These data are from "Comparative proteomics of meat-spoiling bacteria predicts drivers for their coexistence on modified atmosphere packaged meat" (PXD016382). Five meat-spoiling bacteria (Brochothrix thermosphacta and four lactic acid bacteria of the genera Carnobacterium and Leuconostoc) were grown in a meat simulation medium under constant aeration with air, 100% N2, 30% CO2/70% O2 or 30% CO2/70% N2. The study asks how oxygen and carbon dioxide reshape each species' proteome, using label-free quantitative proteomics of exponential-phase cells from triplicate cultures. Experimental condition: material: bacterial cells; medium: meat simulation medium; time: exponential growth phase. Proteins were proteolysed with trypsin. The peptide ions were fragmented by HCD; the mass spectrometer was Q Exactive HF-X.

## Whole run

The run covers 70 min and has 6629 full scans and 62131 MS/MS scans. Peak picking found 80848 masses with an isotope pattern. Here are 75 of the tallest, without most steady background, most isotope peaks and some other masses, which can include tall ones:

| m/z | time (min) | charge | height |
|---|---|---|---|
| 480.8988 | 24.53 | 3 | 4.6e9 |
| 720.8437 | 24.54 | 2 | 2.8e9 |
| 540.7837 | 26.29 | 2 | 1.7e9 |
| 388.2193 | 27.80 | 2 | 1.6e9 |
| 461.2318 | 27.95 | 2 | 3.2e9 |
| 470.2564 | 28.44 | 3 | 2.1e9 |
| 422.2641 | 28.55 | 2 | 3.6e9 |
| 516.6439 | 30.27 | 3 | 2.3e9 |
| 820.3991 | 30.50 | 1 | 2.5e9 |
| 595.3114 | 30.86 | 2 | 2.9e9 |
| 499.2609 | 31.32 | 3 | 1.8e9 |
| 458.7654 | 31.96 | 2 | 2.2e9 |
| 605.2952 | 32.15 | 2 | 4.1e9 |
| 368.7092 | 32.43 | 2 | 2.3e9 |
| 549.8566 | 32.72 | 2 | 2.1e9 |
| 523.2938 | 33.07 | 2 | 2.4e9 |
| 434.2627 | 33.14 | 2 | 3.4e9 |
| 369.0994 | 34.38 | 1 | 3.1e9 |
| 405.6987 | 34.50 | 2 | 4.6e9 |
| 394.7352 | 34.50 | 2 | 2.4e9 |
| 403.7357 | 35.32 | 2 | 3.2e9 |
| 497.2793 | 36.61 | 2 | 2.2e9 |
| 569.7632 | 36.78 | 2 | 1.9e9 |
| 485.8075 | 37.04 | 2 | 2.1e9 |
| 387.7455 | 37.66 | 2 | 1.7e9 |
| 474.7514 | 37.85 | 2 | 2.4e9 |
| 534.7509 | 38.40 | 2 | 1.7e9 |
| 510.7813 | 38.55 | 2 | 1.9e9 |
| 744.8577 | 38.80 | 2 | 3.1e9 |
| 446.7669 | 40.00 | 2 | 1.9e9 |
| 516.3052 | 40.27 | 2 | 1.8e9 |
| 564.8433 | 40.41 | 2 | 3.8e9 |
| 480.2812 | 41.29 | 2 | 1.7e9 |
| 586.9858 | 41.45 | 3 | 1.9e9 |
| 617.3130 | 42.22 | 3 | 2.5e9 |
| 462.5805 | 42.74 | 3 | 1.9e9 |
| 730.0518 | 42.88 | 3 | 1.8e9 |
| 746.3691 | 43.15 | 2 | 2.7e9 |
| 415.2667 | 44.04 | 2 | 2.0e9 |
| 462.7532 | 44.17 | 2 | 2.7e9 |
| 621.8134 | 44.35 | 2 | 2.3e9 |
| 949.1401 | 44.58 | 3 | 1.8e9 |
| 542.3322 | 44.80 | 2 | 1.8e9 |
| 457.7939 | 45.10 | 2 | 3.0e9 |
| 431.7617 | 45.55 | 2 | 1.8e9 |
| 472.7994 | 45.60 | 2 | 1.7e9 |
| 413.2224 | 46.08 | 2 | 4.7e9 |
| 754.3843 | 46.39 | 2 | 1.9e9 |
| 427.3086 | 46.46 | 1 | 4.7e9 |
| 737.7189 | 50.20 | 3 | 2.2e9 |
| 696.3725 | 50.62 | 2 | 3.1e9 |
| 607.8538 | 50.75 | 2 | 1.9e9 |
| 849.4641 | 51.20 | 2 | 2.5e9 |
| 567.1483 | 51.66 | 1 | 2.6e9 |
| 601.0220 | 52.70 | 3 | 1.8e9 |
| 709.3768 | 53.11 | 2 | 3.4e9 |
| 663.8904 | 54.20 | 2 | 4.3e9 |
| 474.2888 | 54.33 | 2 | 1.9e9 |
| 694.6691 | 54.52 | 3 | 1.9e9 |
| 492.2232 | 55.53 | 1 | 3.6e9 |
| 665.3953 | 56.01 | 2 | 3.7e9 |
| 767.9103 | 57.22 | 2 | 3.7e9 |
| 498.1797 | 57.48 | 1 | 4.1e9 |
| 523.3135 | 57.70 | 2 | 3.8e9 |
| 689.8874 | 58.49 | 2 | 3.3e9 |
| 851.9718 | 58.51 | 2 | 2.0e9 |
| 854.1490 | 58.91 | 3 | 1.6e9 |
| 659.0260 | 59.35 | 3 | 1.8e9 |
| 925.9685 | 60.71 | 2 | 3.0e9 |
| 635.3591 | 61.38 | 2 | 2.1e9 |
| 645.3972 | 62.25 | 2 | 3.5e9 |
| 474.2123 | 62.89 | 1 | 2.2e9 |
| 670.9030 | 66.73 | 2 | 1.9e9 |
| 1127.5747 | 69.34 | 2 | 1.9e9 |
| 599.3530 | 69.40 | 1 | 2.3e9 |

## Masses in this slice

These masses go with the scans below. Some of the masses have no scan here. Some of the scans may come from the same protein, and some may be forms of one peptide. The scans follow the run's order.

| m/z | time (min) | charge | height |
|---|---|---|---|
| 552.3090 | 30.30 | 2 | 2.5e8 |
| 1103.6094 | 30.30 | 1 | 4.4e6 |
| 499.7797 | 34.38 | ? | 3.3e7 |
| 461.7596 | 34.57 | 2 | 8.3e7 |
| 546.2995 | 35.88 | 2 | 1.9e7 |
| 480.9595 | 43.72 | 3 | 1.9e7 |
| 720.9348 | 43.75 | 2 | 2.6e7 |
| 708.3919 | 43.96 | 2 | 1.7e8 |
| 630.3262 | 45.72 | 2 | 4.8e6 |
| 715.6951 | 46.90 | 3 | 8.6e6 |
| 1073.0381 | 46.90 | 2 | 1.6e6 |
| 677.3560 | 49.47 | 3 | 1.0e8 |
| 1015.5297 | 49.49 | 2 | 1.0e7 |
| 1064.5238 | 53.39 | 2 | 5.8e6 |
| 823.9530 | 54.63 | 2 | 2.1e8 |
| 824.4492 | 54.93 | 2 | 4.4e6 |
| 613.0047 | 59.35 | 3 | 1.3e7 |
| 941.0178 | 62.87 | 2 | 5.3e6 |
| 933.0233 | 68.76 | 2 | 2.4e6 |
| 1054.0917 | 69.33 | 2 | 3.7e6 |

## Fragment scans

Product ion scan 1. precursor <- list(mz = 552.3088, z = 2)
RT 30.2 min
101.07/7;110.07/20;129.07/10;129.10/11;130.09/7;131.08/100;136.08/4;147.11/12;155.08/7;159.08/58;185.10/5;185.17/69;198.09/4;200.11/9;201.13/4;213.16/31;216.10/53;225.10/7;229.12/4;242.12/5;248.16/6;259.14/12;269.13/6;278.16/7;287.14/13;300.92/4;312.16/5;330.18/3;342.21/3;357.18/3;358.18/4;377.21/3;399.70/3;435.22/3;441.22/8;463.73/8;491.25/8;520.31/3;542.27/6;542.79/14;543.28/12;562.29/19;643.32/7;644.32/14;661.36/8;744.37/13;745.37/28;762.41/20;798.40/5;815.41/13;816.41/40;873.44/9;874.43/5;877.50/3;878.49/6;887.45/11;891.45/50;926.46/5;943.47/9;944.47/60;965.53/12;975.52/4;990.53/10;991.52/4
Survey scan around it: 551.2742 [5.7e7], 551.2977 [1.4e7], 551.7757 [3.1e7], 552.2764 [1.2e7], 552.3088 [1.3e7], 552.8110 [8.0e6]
Sequence: IVETVANETK
Confidence: confident, 99%
Annotated peaks: 147.11: y1, 248.16: y2, 377.21: y3, 491.25: y4, 562.29: y5, 661.36: y6, 762.41: y7, 891.45: y8, 990.53: y9, 213.16: b2, 342.21: b3, 129.10: y1-H2O, 130.09: y1-NH3, 873.44: y8-H2O, 874.43: y8-NH3, 185.17: a2

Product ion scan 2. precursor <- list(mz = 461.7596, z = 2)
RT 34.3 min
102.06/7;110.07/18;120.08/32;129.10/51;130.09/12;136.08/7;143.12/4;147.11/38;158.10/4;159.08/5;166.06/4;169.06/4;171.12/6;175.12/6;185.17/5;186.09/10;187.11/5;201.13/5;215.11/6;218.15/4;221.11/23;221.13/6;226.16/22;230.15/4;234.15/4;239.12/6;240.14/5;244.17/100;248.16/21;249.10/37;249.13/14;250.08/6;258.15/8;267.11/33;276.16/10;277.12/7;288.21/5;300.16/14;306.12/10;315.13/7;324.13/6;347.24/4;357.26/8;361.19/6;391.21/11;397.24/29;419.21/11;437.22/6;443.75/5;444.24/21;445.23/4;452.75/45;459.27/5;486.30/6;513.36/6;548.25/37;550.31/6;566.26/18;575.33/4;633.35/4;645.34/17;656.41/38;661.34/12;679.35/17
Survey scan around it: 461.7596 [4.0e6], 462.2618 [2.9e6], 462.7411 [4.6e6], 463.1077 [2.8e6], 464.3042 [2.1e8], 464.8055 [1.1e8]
Sequence: EHGIEIPK
Confidence: confident, 99%
Annotated peaks: 147.11: y1, 244.17: y2, 357.26: y3, 486.30: y4, 656.41: y6, 397.24: y7(2+), 267.11: b2, 324.13: b3, 437.22: b4, 566.26: b5, 679.35: b6, 129.10: y1-H2O, 130.09: y1-NH3, 226.16: y2-H2O, 249.10: b2-H2O, 306.12: b3-H2O, 419.21: b4-H2O, 548.25: b5-H2O, 661.34: b6-H2O, 102.06: a1, 239.12: a2, 452.75: precursor-H2O(2+), 143.12: internal GI-CO, 171.12: internal GI, 300.16: internal GIE, 110.07: imm(H)

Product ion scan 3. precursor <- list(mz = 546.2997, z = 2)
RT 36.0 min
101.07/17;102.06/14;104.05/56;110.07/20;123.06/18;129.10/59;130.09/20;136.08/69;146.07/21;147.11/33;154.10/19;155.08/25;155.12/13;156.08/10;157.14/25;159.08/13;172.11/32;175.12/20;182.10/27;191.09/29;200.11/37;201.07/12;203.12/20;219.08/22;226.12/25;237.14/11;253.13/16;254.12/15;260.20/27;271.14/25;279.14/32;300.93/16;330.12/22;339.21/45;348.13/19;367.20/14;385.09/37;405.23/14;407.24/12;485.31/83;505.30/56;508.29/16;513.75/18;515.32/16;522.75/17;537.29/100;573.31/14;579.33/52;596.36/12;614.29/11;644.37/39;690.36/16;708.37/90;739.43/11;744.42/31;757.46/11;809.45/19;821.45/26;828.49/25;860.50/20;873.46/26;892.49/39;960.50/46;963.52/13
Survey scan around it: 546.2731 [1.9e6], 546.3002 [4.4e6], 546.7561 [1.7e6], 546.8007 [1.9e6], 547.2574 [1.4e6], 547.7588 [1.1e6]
Sequence: QAAIEATM[Oxidation]LK
Confidence: confident, 99%
Annotated peaks: 147.11: y1, 260.20: y2, 407.24: y3, 508.29: y4, 579.33: y5, 708.37: y6, 821.45: y7, 892.49: y8, 200.11: b2, 271.14: b3, 129.10: y1-H2O, 130.09: y1-NH3, 515.32: y5-CH4SO, 644.37: y6-CH4SO, 690.36: y6-H2O, 757.46: y7-CH4SO, 828.49: y8-CH4SO, 182.10: b2-H2O, 253.13: b3-H2O, 254.12: b3-NH3, 367.20: b4-NH3, 101.07: a1, 172.11: a2, 537.29: precursor-H2O(2+), 102.06: imm(E), 104.05: imm(M)
Apparently also in the isolation window: MSEMQPQLK (2+), giving 219.08: b2, 348.13: b3, 485.31: y4, 744.42: y6, 873.46: y7, 960.50: y8

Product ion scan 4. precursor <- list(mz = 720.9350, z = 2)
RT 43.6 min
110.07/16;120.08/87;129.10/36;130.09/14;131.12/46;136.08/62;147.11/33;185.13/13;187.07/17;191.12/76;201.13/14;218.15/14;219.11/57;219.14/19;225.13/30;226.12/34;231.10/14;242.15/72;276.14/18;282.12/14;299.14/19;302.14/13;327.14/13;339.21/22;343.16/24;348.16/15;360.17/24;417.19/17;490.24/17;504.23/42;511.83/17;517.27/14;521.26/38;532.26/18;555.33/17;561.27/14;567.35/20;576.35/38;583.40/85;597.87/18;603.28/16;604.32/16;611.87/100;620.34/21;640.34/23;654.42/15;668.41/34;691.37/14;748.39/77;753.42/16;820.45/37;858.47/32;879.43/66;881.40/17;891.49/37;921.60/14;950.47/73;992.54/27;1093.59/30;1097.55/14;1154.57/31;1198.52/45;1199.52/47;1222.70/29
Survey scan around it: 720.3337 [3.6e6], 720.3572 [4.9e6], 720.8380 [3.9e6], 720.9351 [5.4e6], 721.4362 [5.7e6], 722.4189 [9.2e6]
Sequence: KKQVVPQLTEALS
Confidence: probable, 90%
Annotated peaks: 219.14: y2, 858.47: y8, 583.40: b5, 921.60: b8, 511.83: b9(2+), 576.35: b10(2+), 611.87: b11(2+), 668.41: b12(2+), 201.13: y2-H2O, 567.35: b10-H2O(2+)
Apparently also in the isolation window: AFETTASLVGSTEK (2+), giving 147.11: y1, 219.11: b2, 348.16: b3, 521.26: y5, 620.34: y6, 820.45: y8, 891.49: y9, 992.54: y10, 1093.59: y11

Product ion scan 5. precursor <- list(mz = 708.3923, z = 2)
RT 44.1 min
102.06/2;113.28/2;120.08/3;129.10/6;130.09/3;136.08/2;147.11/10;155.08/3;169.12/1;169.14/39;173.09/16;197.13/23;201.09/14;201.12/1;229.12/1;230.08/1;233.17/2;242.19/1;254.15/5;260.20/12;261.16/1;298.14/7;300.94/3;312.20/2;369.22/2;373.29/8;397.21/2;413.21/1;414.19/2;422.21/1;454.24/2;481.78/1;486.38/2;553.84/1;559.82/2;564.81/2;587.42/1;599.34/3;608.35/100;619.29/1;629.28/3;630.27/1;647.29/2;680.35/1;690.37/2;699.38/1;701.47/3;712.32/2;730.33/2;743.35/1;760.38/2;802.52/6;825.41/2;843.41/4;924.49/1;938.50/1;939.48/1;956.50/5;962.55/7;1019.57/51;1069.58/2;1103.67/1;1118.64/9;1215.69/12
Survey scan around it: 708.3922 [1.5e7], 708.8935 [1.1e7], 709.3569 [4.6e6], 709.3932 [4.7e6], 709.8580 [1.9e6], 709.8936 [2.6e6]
Sequence: AEPVGC[Carbamidomethyl]TNTIILK
Confidence: confident, 99%
Annotated peaks: 147.11: y1, 260.20: y2, 373.29: y3, 486.38: y4, 587.42: y5, 701.47: y6, 802.52: y7, 962.55: y8, 481.78: y8(2+), 1019.57: y9, 1118.64: y10, 559.82: y10(2+), 1215.69: y11, 608.35: y11(2+), 201.09: b2, 298.14: b3, 397.21: b4, 454.24: b5, 129.10: y1-H2O, 130.09: y1-NH3, 242.19: y2-H2O, 599.34: y11-H2O(2+), 173.09: a2, 369.22: a4, 699.38: precursor-H2O(2+), 169.14: internal PV-CO, 197.13: internal PV, 254.15: internal PVG, 414.19: internal PVGC[Carbamidomethyl], 629.28: internal PVGC[Carbamidomethyl]TN, 102.06: imm(E)

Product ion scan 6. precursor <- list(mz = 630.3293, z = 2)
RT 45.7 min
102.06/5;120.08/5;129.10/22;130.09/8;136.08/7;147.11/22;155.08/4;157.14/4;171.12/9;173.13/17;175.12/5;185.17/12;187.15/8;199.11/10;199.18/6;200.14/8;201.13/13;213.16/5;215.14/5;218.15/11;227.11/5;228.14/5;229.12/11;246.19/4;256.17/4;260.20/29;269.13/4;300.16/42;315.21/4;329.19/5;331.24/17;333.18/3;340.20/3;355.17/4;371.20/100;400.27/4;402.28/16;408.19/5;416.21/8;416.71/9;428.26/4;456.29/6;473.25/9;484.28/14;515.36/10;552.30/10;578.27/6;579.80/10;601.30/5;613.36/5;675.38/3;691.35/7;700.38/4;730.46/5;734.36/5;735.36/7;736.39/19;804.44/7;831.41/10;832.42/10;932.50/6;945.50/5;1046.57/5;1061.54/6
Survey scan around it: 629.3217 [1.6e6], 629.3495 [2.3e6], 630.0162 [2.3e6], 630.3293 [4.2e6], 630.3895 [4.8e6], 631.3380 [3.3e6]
Sequence: TPEQLLNMDAK
Confidence: confident, 99%
Annotated peaks: 147.11: y1, 218.15: y2, 333.18: y3, 578.27: y5, 691.35: y6, 804.44: y7, 932.50: y8, 1061.54: y9, 579.80: y10(2+), 199.11: b2, 129.10: y1-H2O, 130.09: y1-NH3, 200.14: y2-H2O, 201.13: y2-NH3, 171.12: a2, 300.16: a3, 355.17: internal PEQ, 371.20: internal EQL, 484.28: internal EQLL, 102.06: imm(E)

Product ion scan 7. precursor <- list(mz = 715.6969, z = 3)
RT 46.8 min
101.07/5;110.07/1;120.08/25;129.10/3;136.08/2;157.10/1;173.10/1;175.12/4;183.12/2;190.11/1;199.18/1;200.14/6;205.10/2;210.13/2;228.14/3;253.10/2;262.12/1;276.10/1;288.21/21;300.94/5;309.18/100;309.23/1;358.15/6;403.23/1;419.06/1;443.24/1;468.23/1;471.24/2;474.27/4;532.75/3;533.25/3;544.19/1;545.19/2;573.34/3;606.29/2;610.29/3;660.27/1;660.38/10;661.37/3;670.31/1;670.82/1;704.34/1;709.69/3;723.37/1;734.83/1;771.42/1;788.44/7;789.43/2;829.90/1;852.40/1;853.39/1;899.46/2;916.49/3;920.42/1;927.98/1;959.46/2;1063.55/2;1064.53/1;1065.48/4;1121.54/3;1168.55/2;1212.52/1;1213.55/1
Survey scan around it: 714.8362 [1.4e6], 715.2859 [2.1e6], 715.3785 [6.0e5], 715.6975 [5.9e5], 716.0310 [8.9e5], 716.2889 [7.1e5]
Sequence: QVM[Oxidation]LVDHNEFQQSVADIR
Confidence: confident, 99%
Annotated peaks: 175.12: y1, 288.21: y2, 403.23: y3, 474.27: y4, 573.34: y5, 660.38: y6, 788.44: y7, 916.49: y8, 959.46: y16(2+), 228.14: b2, 771.42: y7-NH3, 899.46: y8-NH3, 210.13: b2-H2O, 358.15: b3-NH3, 471.24: b4-NH3, 468.23: b8-H2O(2+), 1065.48: b9-NH3, 532.75: b9-H2O(2+), 533.25: b9-NH3(2+), 606.29: b10-H2O(2+), 670.31: b11-H2O(2+), 670.82: b11-NH3(2+), 734.83: b12-NH3(2+), 101.07: a1, 200.14: a2, 709.69: precursor-H2O(3+), 253.10: internal DH, 110.07: imm(H), 120.08: imm(F)

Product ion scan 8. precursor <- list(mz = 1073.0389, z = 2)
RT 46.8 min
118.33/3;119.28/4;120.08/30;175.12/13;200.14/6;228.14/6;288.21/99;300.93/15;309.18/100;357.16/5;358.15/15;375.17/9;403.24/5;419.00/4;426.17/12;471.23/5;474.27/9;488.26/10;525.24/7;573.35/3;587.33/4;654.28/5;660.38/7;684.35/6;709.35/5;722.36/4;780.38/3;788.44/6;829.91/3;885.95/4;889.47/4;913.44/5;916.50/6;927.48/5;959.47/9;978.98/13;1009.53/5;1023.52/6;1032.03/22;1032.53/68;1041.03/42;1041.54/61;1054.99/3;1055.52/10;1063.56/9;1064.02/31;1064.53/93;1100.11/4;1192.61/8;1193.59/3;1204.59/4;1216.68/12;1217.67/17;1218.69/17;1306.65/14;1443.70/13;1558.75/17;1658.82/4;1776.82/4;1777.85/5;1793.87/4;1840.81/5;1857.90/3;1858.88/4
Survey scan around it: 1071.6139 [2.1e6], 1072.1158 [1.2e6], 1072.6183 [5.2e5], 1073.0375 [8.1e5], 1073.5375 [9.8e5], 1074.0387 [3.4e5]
Same neutral mass as scan 7, in a different charge state and at about the same time. The peaks in common include scan 7's y2, y3, y4, y5, y6, y7, y8 and y16(2+).
Sequence: QVM[Oxidation]LVDHNEFQQSVADIR
Confidence: confident, 99%
Annotated peaks: 175.12: y1, 288.21: y2, 403.24: y3, 474.27: y4, 573.35: y5, 660.38: y6, 788.44: y7, 916.50: y8, 1063.56: y9, 1192.61: y10, 1306.65: y11, 1443.70: y12, 722.36: y12(2+), 1558.75: y13, 885.95: y15(2+), 959.47: y16(2+), 228.14: b2, 375.17: b3, 488.26: b4, 587.33: b5, 1857.90: b16, 927.48: y16-CH4SO(2+), 357.16: b3-H2O, 358.15: b3-NH3, 471.23: b4-NH3, 684.35: b6-H2O, 889.47: b8-CH4SO, 1793.87: b16-CH4SO, 1840.81: b16-NH3, 200.14: a2, 1041.03: precursor-CH4SO(2+), 1064.02: precursor-H2O(2+), 1064.53: precursor-NH3(2+), 120.08: imm(F), 1041.54: precursor-CH4SO(2+) iso1

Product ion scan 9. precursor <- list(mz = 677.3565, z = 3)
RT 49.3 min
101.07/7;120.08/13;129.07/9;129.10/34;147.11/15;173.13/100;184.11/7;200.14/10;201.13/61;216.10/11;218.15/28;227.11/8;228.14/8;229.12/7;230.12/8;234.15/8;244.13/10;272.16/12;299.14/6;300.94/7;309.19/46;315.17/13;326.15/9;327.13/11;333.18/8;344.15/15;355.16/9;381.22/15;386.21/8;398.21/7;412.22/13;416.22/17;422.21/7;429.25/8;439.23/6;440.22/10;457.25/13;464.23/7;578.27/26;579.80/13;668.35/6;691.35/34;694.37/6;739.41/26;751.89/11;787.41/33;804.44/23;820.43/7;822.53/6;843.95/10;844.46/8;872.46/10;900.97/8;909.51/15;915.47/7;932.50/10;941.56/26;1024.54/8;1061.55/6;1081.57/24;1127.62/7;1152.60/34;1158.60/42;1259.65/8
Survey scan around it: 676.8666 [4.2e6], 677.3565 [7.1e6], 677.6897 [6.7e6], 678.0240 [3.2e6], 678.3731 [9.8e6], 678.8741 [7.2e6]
Compared with scan 6, this peptide measures about 770.40 Da heavier. Recurring here: that scan's y2, y3, y5, y6, y7, y8, y9 and y10(2+).
Sequence: AGTNLADKTPEQLLNMDAK
Confidence: confident, 99%
Annotated peaks: 147.11: y1, 218.15: y2, 333.18: y3, 464.23: y4, 578.27: y5, 691.35: y6, 804.44: y7, 932.50: y8, 1061.55: y9, 1158.60: y10, 579.80: y10(2+), 1259.65: y11, 694.37: y12(2+), 751.89: y13(2+), 787.41: y14(2+), 843.95: y15(2+), 900.97: y16(2+), 129.07: b2, 230.12: b3, 457.25: b5, 386.21: b8(2+), 872.46: b9, 129.10: y1-H2O, 200.14: y2-H2O, 201.13: y2-NH3, 315.17: y3-H2O, 915.47: y8-NH3, 326.15: b4-H2O, 327.13: b4-NH3, 439.23: b5-H2O, 440.22: b5-NH3, 101.07: a2, 429.25: a5, 844.46: a9, 216.10: internal TN, 227.11: internal PE, 228.14: internal NL, 244.13: internal DK, 416.22: internal ADKT
Apparently also in the isolation window: SIAGDGLSTAVFSK (2+), giving 234.15: y2, 272.16: b3, 381.22: y3, 739.41: y7, 909.51: y9, 1024.54: y10, 1081.57: y11, 1152.60: y12

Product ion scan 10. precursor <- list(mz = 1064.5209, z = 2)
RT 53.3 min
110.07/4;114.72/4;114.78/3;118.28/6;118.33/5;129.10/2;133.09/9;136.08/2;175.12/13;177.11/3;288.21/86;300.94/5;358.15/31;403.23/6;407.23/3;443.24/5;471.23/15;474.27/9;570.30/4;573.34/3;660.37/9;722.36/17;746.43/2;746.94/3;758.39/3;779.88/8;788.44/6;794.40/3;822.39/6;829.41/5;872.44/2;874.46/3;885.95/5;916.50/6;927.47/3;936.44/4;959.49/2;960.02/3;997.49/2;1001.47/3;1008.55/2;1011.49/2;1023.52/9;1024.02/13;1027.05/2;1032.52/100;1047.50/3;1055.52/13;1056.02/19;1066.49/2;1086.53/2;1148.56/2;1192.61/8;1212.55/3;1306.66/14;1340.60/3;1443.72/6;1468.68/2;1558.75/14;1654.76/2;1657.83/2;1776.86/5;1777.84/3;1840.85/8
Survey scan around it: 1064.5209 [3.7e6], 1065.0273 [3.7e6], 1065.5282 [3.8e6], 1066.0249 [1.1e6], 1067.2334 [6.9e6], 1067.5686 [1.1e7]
Compared with scan 8, the neutral mass is about 17.04 Da lighter. The peaks in common include scan 8's y7, y8, y10, y11, y12, y12(2+), y13 and y15(2+). Shifted by that mass: that scan's b3 to 358.15, b4 to 471.23, b5 to 570.30, b16 to 1840.85.
Sequence: [Gln->pyro-Glu]-QVM[Oxidation]LVDHNEFQQSVADIR
Confidence: confident, 99%
Annotated peaks: 175.12: y1, 288.21: y2, 403.23: y3, 474.27: y4, 573.34: y5, 660.37: y6, 788.44: y7, 916.50: y8, 1192.61: y10, 1306.66: y11, 1443.72: y12, 722.36: y12(2+), 1558.75: y13, 779.88: y13(2+), 829.41: y14(2+), 885.95: y15(2+), 358.15: b3, 471.23: b4, 570.30: b5, 822.39: b7, 936.44: b8, 1212.55: b10, 1340.60: b11, 1468.68: b12, 1654.76: b14, 1840.85: b16, 407.23: b4-CH4SO, 758.39: b7-CH4SO, 872.44: b8-CH4SO, 1148.56: b10-CH4SO, 443.24: a4, 794.40: a7, 1032.52: precursor-CH4SO(2+), 1055.52: precursor-H2O(2+), 1056.02: precursor-NH3(2+), 110.07: imm(H)

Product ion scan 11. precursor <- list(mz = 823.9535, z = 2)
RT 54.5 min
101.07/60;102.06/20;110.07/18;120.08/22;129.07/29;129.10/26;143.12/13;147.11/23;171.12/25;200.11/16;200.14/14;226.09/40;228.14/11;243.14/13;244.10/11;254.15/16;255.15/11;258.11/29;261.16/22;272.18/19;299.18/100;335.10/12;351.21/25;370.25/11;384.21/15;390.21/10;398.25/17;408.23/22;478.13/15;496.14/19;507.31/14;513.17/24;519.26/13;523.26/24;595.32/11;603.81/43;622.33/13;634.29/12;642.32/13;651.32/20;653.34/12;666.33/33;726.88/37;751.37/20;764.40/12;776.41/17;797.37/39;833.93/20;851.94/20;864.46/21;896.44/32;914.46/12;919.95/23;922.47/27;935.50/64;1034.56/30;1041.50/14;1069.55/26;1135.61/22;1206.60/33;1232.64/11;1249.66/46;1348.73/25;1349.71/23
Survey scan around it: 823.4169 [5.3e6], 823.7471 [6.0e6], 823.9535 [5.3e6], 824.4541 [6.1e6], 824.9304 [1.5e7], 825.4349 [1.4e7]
Sequence: VAQVNTVAIEDVFNK
Confidence: confident, 99%
Annotated peaks: 147.11: y1, 261.16: y2, 408.23: y3, 622.33: y5, 751.37: y6, 864.46: y7, 935.50: y8, 1034.56: y9, 1135.61: y10, 1249.66: y11, 1348.73: y12, 171.12: b2, 299.18: b3, 398.25: b4, 129.10: y1-H2O, 1232.64: y11-NH3, 595.32: b6-H2O, 143.12: a2, 370.25: a4, 101.07: imm(Q), 102.06: imm(E), 120.08: imm(F)

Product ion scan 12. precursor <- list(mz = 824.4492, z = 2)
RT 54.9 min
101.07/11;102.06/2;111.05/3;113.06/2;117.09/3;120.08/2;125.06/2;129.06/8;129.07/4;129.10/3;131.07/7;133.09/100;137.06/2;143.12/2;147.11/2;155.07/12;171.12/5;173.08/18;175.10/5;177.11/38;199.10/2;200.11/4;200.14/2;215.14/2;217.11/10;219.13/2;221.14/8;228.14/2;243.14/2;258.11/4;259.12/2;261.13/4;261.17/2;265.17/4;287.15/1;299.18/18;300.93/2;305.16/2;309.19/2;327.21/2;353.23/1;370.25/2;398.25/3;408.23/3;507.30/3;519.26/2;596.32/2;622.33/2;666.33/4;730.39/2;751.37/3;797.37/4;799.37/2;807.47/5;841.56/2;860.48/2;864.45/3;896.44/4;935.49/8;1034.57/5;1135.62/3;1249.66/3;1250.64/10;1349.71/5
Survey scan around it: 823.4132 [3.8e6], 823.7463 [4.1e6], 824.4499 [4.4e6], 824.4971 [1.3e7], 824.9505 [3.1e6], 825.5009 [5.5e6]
Relative to scan 11, this peptide measures about 0.99 Da heavier. Shared peaks include scan 11's y1, y3, y5, y6, y7, y8, y9 and y10. Moved by the same mass: that scan's y11 to 1250.64, y12 to 1349.71.
Sequence: VAQVN[Deamidated]TVAIEDVFNK
Confidence: confident, 98%
Annotated peaks: 147.11: y1, 408.23: y3, 507.30: y4, 622.33: y5, 751.37: y6, 864.45: y7, 935.49: y8, 1034.57: y9, 1135.62: y10, 1250.64: y11, 1349.71: y12, 171.12: b2, 299.18: b3, 398.25: b4, 129.10: y1-H2O, 730.39: y13-H2O(2+), 596.32: b6-H2O, 143.12: a2, 370.25: a4, 101.07: imm(Q), 102.06: imm(E), 120.08: imm(F)

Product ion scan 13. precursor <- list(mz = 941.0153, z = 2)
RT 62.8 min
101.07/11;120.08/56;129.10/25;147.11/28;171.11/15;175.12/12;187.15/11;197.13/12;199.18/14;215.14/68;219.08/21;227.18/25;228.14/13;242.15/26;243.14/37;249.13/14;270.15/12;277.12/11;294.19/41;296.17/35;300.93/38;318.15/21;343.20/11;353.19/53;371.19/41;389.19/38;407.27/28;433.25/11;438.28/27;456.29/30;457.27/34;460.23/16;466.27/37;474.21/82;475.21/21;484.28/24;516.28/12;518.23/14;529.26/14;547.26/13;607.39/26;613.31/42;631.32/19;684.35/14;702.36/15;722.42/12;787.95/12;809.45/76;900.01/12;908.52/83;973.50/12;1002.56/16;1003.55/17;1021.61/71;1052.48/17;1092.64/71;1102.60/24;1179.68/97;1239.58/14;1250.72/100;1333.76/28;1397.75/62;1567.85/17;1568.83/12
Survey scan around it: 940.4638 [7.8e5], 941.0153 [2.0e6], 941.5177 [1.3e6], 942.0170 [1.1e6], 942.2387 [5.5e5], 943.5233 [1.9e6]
Sequence: EIAGLM[Oxidation]ASAIVSDSLLFK
Confidence: confident, 99%
Annotated peaks: 147.11: y1, 294.19: y2, 407.27: y3, 607.39: y5, 722.42: y6, 809.45: y7, 908.52: y8, 1021.61: y9, 1092.64: y10, 1179.68: y11, 1250.72: y12, 1397.75: y13, 1567.85: y15, 243.14: b2, 371.19: b4, 484.28: b5, 631.32: b6, 702.36: b7, 973.50: b10, 129.10: y1-H2O, 296.17: b3-H2O, 353.19: b4-H2O, 466.27: b5-H2O, 613.31: b6-H2O, 684.35: b7-H2O, 215.14: a2, 343.20: a4, 456.29: a5, 171.11: internal GL, 199.18: internal LL-CO, 219.08: internal M[Oxidation]A, 227.18: internal LL, 242.15: internal IAG, 318.15: internal GLM[Oxidation], 389.19: internal AGLM[Oxidation], 120.08: imm(F)

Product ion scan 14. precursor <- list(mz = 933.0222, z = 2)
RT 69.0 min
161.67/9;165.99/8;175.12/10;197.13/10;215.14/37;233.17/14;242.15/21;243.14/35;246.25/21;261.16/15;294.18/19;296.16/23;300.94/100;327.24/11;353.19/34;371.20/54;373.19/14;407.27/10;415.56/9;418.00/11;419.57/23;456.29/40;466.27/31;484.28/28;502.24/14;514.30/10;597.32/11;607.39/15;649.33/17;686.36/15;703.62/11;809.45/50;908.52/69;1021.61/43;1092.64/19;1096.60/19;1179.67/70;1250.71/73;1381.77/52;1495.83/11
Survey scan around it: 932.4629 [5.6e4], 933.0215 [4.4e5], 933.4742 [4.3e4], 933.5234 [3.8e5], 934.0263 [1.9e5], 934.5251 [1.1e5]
Relative to scan 13, this peptide measures about 15.99 Da lighter. Recurring here: that scan's y3, y5, y7, y8, y9, y10, y11 and y12. Moved by the same mass: scan 13's b7 to 686.36.
Sequence: EIAGLMASAIVSDSLLFK
Confidence: confident, 99%
Annotated peaks: 294.18: y2, 407.27: y3, 607.39: y5, 809.45: y7, 908.52: y8, 1021.61: y9, 1092.64: y10, 1179.67: y11, 1250.71: y12, 243.14: b2, 371.20: b4, 484.28: b5, 686.36: b7, 296.16: b3-H2O, 353.19: b4-H2O, 466.27: b5-H2O, 597.32: b6-H2O, 215.14: a2, 456.29: a5, 233.17: internal LF-CO, 242.15: internal IAG, 261.16: internal LF, 373.19: internal AGLM

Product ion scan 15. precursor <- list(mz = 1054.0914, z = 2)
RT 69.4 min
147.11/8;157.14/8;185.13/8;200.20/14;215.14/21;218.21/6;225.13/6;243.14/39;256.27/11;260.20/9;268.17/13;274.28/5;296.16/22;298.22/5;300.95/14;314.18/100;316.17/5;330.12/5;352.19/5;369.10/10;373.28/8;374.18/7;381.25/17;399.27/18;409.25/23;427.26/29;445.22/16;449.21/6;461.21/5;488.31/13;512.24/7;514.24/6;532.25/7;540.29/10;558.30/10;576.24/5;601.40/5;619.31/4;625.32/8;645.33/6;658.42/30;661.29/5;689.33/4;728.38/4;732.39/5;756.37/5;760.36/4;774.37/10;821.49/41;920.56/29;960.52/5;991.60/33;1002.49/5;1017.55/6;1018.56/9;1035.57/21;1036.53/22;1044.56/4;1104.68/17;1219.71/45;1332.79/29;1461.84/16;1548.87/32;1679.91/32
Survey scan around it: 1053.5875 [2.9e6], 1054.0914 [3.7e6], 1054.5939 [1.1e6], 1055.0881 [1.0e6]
Sequence: ELAIMSEIDLAVYGLDLLK isolated at M+1
Confidence: confident, 99%
Annotated peaks: 147.11: y1, 260.20: y2, 373.28: y3, 488.31: y4, 601.40: y5, 658.42: y6, 821.49: y7, 920.56: y8, 991.60: y9, 1104.68: y10, 1219.71: y11, 1332.79: y12, 1461.84: y13, 1548.87: y14, 1679.91: y15, 243.14: b2, 314.18: b3, 427.26: b4, 558.30: b5, 645.33: b6, 774.37: b7, 1002.49: b9, 225.13: b2-H2O, 296.16: b3-H2O, 409.25: b4-H2O, 540.29: b5-H2O, 756.37: b7-H2O, 215.14: a2, 157.14: internal LA-CO, 185.13: internal LA, 298.22: internal LAI, 316.17: internal AIM, 449.21: internal YGLD, 461.21: internal IMSE

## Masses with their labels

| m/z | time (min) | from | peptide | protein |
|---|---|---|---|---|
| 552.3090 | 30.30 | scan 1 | IVETVANETK | ppaC |
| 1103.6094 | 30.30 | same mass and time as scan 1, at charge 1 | IVETVANETK | ppaC |
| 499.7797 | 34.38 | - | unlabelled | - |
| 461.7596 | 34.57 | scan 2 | EHGIEIPK | ppaC |
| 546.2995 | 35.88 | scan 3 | QAAIEATM[Oxidation]LK | ppaC |
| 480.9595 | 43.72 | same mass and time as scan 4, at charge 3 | KKQVVPQLTEALS | ppaC |
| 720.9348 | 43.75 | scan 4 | KKQVVPQLTEALS | ppaC |
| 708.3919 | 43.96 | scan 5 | AEPVGC[Carbamidomethyl]TNTIILK | ppaC |
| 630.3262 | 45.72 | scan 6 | TPEQLLNMDAK | ppaC |
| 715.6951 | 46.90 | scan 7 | QVM[Oxidation]LVDHNEFQQSVADIR | ppaC |
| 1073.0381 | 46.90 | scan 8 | QVM[Oxidation]LVDHNEFQQSVADIR | ppaC |
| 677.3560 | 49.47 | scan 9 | AGTNLADKTPEQLLNMDAK | ppaC |
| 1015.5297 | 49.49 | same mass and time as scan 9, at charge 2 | AGTNLADKTPEQLLNMDAK | ppaC |
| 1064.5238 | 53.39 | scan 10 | [Gln->pyro-Glu]-QVM[Oxidation]LVDHNEFQQSVADIR | ppaC |
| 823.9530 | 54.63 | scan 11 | VAQVNTVAIEDVFNK | ppaC |
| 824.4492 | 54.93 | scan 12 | VAQVN[Deamidated]TVAIEDVFNK | ppaC |
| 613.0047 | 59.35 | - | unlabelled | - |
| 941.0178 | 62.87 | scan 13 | EIAGLM[Oxidation]ASAIVSDSLLFK | ppaC |
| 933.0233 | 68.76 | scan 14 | EIAGLMASAIVSDSLLFK | ppaC |
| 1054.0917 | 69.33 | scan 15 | ELAIMSEIDLAVYGLDLLK isolated at M+1 | ppaC |

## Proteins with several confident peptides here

- Scans 1, 2, 3, 4, 5, 6, 7, 8, 9, 10, 11, 12, 13, 14 and 15: 11 peptides of Probable manganese-dependent inorganic pyrophosphatase (ppaC, A0AAW9JYZ6). These scans cover residues 60-87, 113-125, 129-154, 168-205, 216-240 and 296-308 of its 308 residues.